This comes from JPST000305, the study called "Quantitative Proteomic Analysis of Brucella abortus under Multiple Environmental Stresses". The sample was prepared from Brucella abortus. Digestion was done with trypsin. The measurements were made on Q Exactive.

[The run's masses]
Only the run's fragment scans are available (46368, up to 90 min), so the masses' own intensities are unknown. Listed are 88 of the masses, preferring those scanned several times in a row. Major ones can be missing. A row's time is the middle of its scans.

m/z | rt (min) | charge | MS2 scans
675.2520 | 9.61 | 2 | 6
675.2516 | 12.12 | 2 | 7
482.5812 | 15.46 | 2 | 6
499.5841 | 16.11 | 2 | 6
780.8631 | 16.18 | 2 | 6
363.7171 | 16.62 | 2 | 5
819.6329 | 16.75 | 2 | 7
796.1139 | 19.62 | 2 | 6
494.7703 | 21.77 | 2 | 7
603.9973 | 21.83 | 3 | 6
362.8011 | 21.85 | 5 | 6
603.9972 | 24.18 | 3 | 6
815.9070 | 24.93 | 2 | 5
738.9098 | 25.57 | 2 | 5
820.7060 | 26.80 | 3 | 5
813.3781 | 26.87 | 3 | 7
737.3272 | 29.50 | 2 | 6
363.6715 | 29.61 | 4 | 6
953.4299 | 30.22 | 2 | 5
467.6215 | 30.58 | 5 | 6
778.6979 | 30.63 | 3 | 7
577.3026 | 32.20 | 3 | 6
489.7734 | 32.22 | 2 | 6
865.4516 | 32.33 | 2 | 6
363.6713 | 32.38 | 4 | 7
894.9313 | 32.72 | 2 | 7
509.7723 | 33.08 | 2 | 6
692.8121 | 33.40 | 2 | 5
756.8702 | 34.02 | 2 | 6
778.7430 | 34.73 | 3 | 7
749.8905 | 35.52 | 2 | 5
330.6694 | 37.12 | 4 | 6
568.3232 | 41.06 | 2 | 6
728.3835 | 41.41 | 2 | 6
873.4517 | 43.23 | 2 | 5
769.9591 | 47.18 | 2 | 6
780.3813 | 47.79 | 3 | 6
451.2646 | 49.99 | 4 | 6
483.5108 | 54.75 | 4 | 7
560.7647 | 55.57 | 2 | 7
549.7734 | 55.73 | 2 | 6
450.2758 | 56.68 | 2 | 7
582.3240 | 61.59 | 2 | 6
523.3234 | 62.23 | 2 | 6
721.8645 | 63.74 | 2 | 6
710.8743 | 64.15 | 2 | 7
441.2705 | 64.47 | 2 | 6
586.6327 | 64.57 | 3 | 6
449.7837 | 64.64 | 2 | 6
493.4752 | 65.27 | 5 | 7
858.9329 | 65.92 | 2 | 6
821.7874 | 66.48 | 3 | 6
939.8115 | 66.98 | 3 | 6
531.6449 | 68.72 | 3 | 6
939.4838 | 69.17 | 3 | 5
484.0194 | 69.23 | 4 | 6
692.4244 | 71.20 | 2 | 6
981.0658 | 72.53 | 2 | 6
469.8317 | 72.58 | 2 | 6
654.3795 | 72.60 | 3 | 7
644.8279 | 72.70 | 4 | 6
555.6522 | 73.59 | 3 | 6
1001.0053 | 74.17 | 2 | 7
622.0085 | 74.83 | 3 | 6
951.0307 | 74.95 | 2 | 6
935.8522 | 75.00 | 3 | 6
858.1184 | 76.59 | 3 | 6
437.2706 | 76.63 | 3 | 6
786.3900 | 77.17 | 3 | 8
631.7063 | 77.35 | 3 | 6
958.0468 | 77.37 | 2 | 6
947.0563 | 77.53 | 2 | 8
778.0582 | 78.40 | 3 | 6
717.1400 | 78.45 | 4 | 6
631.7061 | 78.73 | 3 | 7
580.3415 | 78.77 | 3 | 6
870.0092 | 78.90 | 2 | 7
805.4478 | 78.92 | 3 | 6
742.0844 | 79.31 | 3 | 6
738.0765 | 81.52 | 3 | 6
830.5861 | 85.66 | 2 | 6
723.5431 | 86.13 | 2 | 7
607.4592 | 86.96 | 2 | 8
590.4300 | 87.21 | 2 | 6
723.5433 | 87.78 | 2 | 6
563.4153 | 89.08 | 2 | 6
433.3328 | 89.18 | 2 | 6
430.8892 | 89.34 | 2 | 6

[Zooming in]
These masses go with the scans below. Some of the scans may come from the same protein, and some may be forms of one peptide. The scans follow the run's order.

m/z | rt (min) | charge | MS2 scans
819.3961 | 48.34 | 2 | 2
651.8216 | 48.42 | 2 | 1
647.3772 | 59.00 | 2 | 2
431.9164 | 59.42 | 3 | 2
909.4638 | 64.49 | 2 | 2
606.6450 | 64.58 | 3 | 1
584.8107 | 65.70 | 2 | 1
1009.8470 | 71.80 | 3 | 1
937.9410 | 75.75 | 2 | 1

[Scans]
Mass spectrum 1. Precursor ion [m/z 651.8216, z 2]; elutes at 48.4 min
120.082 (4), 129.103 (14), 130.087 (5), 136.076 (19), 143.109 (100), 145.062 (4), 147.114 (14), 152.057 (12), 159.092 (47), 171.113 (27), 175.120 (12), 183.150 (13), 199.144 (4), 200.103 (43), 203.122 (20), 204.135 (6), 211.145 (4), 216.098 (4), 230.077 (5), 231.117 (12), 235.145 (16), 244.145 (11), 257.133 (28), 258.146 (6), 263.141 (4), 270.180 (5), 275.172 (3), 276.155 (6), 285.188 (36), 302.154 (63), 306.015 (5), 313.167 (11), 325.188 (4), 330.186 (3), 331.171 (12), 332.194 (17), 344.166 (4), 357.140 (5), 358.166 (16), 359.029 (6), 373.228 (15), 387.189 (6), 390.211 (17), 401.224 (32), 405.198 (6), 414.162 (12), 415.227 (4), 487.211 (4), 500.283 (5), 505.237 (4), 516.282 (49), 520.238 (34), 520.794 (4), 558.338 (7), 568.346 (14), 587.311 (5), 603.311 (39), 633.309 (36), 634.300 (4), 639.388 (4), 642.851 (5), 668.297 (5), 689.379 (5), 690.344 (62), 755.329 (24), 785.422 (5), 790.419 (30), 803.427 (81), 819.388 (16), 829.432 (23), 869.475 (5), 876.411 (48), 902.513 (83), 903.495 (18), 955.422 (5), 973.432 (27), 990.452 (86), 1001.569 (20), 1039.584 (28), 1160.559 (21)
Peak assignments: 129.103 = y1-H2O+ | 130.087 = y1-NH3+ | 147.114 = y1+ | 159.092 = imm(W) | 200.103 = b3+ | 258.146 = y2-H2O+ | 276.155 = y2+ | 387.189 = y3-H2O+ | 405.198 = y3+ | 633.309 = y5+ | 819.388 = y6+ | 876.411 = y7+ | 973.432 = y8-NH3+ | 990.452 = y8+ | 1160.559 = y10+
Proposed peptide: AAGINGWIDEEK
Confidence: 0.99
Alternative assignments: n/a
From: Delta-aminolevulinic acid dehydratase (hemB, Q57DZ2)
Probable second peptide in the scan: GLMVVISSPSGAGK [z=2] - 171.113 = b2+ | 204.135 = y2+ | 275.172 = y3+ | 302.154 = b3+ | 332.194 = y4+ | 401.224 = b4+ | 516.282 = y6+ | 603.311 = y7+ | 690.344 = y8+ | 803.427 = y9+ | 1001.569 = y11+

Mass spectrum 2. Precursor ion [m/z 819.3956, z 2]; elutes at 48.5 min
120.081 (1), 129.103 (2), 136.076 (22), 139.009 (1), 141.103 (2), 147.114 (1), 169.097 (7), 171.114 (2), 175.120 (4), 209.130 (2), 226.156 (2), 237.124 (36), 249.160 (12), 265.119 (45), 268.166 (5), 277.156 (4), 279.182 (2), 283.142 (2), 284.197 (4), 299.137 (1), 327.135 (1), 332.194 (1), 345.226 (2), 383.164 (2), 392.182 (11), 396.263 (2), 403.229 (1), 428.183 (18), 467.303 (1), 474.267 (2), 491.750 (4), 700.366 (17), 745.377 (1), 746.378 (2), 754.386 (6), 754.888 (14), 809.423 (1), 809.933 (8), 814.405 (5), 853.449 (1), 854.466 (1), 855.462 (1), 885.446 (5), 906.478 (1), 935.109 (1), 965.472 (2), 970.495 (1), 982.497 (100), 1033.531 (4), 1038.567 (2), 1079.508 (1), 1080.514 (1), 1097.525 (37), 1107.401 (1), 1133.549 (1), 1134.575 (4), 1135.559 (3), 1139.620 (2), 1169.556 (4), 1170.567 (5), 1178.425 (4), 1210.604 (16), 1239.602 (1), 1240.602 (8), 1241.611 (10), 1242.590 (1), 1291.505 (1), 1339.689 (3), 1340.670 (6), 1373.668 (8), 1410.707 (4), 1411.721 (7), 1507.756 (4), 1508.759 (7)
Peak assignments: 136.076 = imm(Y) | 141.103 = PA-CO internal | 169.097 = PA internal | 171.114 = AV internal | 175.120 = y1+ | 237.124 = a2+ | 249.160 = YI-CO internal | 265.119 = b2+ | 277.156 = YI internal | 283.142 = PAN internal | 299.137 = YY-CO internal | 327.135 = YY internal | 345.226 = y3+ | 392.182 = YID internal | 428.183 = b3+ | 474.267 = y4+ | 491.750 = y9++ | 700.366 = y6+ | 814.405 = y7+ | 885.446 = y8+ | 965.472 = y9-NH3+ | 982.497 = y9+ | 1079.508 = y10-H2O+ | 1080.514 = y10-H2O+ isotope | 1097.525 = y10+ | 1210.604 = y11+ | 1373.668 = y12+
Proposed peptide: TYYIDPANPEEAVR
Confidence: 0.99
Alternative assignments: n/a
From: Delta-aminolevulinic acid dehydratase (hemB, Q57DZ2)

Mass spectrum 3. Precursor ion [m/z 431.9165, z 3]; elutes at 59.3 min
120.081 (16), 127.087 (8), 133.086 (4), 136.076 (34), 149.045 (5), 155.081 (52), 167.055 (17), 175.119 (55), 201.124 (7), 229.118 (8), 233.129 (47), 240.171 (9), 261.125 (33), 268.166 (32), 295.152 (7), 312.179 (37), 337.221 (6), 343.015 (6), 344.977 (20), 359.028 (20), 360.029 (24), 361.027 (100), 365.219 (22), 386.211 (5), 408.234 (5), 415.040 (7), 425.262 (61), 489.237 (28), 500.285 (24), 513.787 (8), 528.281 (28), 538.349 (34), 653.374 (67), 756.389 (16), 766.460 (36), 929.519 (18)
Peak assignments: 127.087 = a2+ | 136.076 = imm(Y) | 155.081 = b2+ | 175.119 = y1+ | 201.124 = LD-CO internal | 229.118 = LD internal | 233.129 = PY-CO internal | 240.171 = a3+ | 261.125 = PY internal | 268.166 = b3+ | 295.152 = y2-NH3+ | 312.179 = y2+ | 337.221 = a4+ | 365.219 = b4+ | 408.234 = y3-NH3+ | 425.262 = y3+ | 489.237 = PYLD internal | 500.285 = a5+ | 513.787 = y8++ | 528.281 = b5+ | 538.349 = y4+ | 653.374 = y5+ | 756.389 = b7+ | 766.460 = y6+ | 929.519 = y7+
Proposed peptide: PGLPYLDIIHR
Confidence: 0.99
Alternative assignments: n/a
From: Delta-aminolevulinic acid dehydratase (hemB, Q57DZ2)

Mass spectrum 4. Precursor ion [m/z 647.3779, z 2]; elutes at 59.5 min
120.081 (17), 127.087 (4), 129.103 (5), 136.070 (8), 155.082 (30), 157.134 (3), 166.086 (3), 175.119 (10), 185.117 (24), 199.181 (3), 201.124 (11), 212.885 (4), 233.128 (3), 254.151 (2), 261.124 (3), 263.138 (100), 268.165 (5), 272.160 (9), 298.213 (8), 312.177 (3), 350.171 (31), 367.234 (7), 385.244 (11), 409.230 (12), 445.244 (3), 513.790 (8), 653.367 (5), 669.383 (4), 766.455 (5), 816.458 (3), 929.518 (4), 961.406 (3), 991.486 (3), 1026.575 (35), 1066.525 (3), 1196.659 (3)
The same neutral mass as scan 3, at another charge and at about the same time. Recurring here: that scan's b2+, b3+, y1+, y2+, y5+, y6+, y7+ and y8++.
Peak assignments: 127.087 = a2+ | 155.082 = b2+ | 175.119 = y1+ | 268.165 = b3+ | 312.177 = y2+ | 513.790 = y8++ | 653.367 = y5+ | 766.455 = y6+ | 929.518 = y7+ | 1026.575 = y8+
Proposed peptide: PGLPYLDIIHR
Confidence: 0.90
Alternative assignments: n/a
From: Delta-aminolevulinic acid dehydratase (hemB, Q57DZ2)

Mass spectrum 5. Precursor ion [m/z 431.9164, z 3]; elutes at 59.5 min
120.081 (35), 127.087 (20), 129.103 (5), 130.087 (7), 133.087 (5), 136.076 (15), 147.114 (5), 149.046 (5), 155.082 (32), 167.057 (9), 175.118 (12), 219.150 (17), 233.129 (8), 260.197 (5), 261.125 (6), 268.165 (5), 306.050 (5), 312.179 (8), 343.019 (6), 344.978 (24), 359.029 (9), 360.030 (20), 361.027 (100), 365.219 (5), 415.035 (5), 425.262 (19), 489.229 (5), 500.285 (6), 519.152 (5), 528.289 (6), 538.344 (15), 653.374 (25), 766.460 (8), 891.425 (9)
The same precursor as scan 3 and at about the same time. Shared peaks include scan 3's b3+, b4+, y1+, y2+, y3+, y4+, y5+ and y6+.
Peak assignments: 127.087 = a2+ | 136.076 = imm(Y) | 155.082 = b2+ | 175.118 = y1+ | 268.165 = b3+ | 312.179 = y2+ | 365.219 = b4+ | 425.262 = y3+ | 538.344 = y4+ | 653.374 = y5+ | 766.460 = y6+
Proposed peptide: PGLPYLDIIHR
Confidence: 0.99
Alternative assignments: n/a
From: Delta-aminolevulinic acid dehydratase (hemB, Q57DZ2)

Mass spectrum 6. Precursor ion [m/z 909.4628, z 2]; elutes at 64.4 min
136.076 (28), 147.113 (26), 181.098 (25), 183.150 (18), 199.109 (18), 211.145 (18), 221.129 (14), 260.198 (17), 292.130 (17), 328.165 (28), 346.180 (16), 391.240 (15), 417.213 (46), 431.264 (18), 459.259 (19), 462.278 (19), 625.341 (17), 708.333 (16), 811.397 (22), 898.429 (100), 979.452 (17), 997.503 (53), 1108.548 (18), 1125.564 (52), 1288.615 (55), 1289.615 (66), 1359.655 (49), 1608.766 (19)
Peak assignments: 136.076 = imm(Y) | 147.113 = y1+ | 181.098 = PT-H2O internal | 183.150 = a2+ | 199.109 = PT internal | 211.145 = b2+ | 260.198 = y2+ | 292.130 = YQ internal | 328.165 = PTF-H2O internal | 346.180 = PTF internal | 391.240 = y3+ | 417.213 = PTFA internal | 431.264 = a4+ | 459.259 = b4+ | 462.278 = y4+ | 625.341 = y5+ | 708.333 = PTFAYQ internal | 811.397 = y7+ | 898.429 = y8+ | 997.503 = y9+ | 1108.548 = y10-NH3+ | 1125.564 = y10+ | 1288.615 = y11+ | 1289.615 = y11+ isotope | 1359.655 = y12+
Proposed peptide: LPTFAYQVSGEYAMIK
Confidence: 0.99
Alternative assignments: n/a
From: Delta-aminolevulinic acid dehydratase (hemB, Q57DZ2)

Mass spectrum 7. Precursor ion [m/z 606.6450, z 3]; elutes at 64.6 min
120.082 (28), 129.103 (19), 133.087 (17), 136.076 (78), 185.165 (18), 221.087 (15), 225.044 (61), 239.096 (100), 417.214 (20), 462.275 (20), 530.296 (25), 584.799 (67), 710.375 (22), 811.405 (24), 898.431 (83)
Same neutral mass as scan 6, in a different charge state and at about the same time. The peaks in common include that scan's y4+, y7+ and y8+.
Peak assignments: 120.082 = imm(F) | 129.103 = y1-H2O+ | 136.076 = imm(Y) | 417.214 = PTFA internal | 462.275 = y4+ | 530.296 = b5+ | 811.405 = y7+ | 898.431 = y8+
Proposed peptide: LPTFAYQVSGEYAMIK
Confidence: 0.90
Alternative assignments: n/a
From: Delta-aminolevulinic acid dehydratase (hemB, Q57DZ2)

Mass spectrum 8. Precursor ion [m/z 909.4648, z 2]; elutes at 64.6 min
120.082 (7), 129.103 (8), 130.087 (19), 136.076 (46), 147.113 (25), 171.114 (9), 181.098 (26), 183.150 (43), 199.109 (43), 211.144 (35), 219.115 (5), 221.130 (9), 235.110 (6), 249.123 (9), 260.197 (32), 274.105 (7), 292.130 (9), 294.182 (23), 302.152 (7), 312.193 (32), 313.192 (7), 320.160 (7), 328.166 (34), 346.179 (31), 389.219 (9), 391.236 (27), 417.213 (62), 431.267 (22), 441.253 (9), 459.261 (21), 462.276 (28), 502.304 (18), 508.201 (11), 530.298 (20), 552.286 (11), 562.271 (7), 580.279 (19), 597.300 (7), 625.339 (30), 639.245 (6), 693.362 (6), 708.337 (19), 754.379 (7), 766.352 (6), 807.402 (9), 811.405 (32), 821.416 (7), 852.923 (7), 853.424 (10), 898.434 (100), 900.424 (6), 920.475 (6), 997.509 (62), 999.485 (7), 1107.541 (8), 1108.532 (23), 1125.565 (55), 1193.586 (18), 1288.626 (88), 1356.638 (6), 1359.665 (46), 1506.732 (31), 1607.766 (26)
Same neutral mass as scan 7, in a different charge state and at about the same time. The peaks in common include that scan's b5+, y4+, y7+ and y8+.
Peak assignments: 120.082 = imm(F) | 129.103 = y1-H2O+ | 130.087 = y1-NH3+ | 136.076 = imm(Y) | 147.113 = y1+ | 171.114 = PT-CO internal | 181.098 = PT-H2O internal | 183.150 = a2+ | 199.109 = PT internal | 211.144 = b2+ | 219.115 = FA internal | 221.130 = TF-CO internal | 235.110 = AY internal | 249.123 = TF internal | 260.197 = y2+ | 274.105 = SGE internal | 292.130 = YQ internal | 294.182 = b3-H2O+ | 302.152 = TFA-H2O internal | 312.193 = b3+ | 320.160 = TFA internal | 328.166 = PTF-H2O internal | 346.179 = PTF internal | 391.236 = y3+ | 417.213 = PTFA internal | 431.267 = a4+ | 441.253 = b4-H2O+ | 459.261 = b4+ | 462.276 = y4+ | 502.304 = a5+ | 530.298 = b5+ | 580.279 = PTFAY internal | 625.339 = y5+ | 693.362 = b6+ | 708.337 = PTFAYQ internal | 754.379 = y6+ | 811.405 = y7+ | 821.416 = b7+ | 852.923 = y15++ | 853.424 = y15++ isotope | 898.434 = y8+ | 997.509 = y9+ | 1107.541 = y10-H2O+ | 1108.532 = y10-NH3+ | 1125.565 = y10+ | 1193.586 = b11+ | 1288.626 = y11+ | 1356.638 = b12+ | 1359.665 = y12+ | 1506.732 = y13+ | 1607.766 = y14+
Proposed peptide: LPTFAYQVSGEYAMIK
Confidence: 0.99
Alternative assignments: n/a
From: Delta-aminolevulinic acid dehydratase (hemB, Q57DZ2)

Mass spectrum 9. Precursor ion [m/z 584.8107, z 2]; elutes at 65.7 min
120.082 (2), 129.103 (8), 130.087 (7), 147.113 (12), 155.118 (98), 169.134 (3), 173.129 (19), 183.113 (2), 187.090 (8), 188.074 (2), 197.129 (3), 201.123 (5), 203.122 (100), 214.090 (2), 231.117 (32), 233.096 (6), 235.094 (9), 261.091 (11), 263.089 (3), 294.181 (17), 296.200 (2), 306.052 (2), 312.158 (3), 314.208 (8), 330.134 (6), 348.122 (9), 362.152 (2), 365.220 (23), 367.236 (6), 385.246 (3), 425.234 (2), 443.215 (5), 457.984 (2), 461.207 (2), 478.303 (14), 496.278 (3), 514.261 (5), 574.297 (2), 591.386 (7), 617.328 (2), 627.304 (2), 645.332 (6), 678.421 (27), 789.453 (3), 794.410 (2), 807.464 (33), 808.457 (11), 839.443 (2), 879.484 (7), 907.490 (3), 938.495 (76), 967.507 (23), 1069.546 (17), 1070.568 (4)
Peak assignments: 120.082 = imm(F) | 129.103 = y1-H2O+ | 130.087 = y1-NH3+ | 147.113 = y1+ | 173.129 = SL-CO internal | 183.113 = SL-H2O internal | 201.123 = SL internal | 203.122 = a2+ | 231.117 = b2+ | 233.096 = ME-CO internal | 235.094 = MM-CO internal | 261.091 = ME internal | 263.089 = MM internal | 294.181 = y2+ | 296.200 = y5++ | 314.208 = SLL internal | 348.122 = MES internal | 365.220 = y3+ | 385.246 = SLLA internal | 461.207 = MESL internal | 478.303 = y4+ | 591.386 = y5+ | 678.421 = y6+ | 789.453 = y7-H2O+ | 807.464 = y7+ | 938.495 = y8+ | 1069.546 = y9+
Proposed peptide: VMMESLLAFK
Confidence: 0.99
Alternative assignments: n/a
From: Delta-aminolevulinic acid dehydratase (hemB, Q57DZ2)

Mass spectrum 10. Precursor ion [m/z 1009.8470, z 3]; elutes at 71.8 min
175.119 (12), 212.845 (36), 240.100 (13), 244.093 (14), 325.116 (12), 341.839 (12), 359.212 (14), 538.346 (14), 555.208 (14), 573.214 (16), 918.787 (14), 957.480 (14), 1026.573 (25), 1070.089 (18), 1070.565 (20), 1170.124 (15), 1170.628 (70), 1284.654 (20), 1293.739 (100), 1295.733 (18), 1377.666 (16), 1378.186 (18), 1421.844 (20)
Peak assignments: 175.119 = y1+ | 244.093 = QD internal | 359.212 = MVK internal | 538.346 = y4+ | 555.208 = b5-H2O+ | 573.214 = b5+ | 1026.573 = y8+ | 1070.089 = y19++ | 1170.124 = y21++ | 1170.628 = y21++ isotope | 1293.739 = y11+ | 1421.844 = y12+
Proposed peptide: EAEQDIAEGADMLMVKPGLPYLDIIHR picked at isotope +3
Confidence: 0.90
Alternative assignments: n/a
From: Delta-aminolevulinic acid dehydratase (hemB, Q57DZ2)

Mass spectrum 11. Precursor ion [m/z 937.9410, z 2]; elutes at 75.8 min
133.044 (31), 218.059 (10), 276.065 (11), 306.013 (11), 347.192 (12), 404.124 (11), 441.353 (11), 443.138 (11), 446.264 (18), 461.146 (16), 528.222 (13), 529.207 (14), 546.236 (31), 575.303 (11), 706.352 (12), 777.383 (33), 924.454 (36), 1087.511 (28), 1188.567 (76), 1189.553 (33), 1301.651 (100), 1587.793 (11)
Peak assignments: 133.044 = imm(C(cam)) | 218.059 = GC[Carbamidomethyl] internal | 276.065 = C[Carbamidomethyl]D internal | 347.192 = y3+ | 404.124 = b4+ | 443.138 = b5-H2O+ | 446.264 = y4+ | 461.146 = b5+ | 575.303 = y5+ | 706.352 = y6+ | 777.383 = y7+ | 924.454 = y8+ | 1087.511 = y9+ | 1188.567 = y10+ | 1301.651 = y11+
Proposed peptide: AGC[Carbamidomethyl]DGILTYFAMEVAEK
Confidence: 0.99
Alternative assignments: n/a
From: Delta-aminolevulinic acid dehydratase (hemB, Q57DZ2)

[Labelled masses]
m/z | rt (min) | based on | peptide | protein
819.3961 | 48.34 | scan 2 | TYYIDPANPEEAVR | hemB
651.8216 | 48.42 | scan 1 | AAGINGWIDEEK | hemB
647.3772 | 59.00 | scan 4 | PGLPYLDIIHR | hemB
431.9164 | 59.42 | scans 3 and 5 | PGLPYLDIIHR | hemB
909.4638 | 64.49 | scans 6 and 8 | LPTFAYQVSGEYAMIK | hemB
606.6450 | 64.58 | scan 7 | LPTFAYQVSGEYAMIK | hemB
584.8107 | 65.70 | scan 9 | VMMESLLAFK | hemB
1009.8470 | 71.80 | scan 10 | EAEQDIAEGADMLMVKPGLPYLDIIHR picked at isotope +3 | hemB
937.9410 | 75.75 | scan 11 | AGC[Carbamidomethyl]DGILTYFAMEVAEK | hemB

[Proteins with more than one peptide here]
- Scans 1, 2, 3, 4, 5, 6, 7, 8, 9, 10 and 11: 7 peptides of Delta-aminolevulinic acid dehydratase (hemB, Q57DZ2). These scans cover residues 240-280, 287-324 and 326-342 of its 345 residues.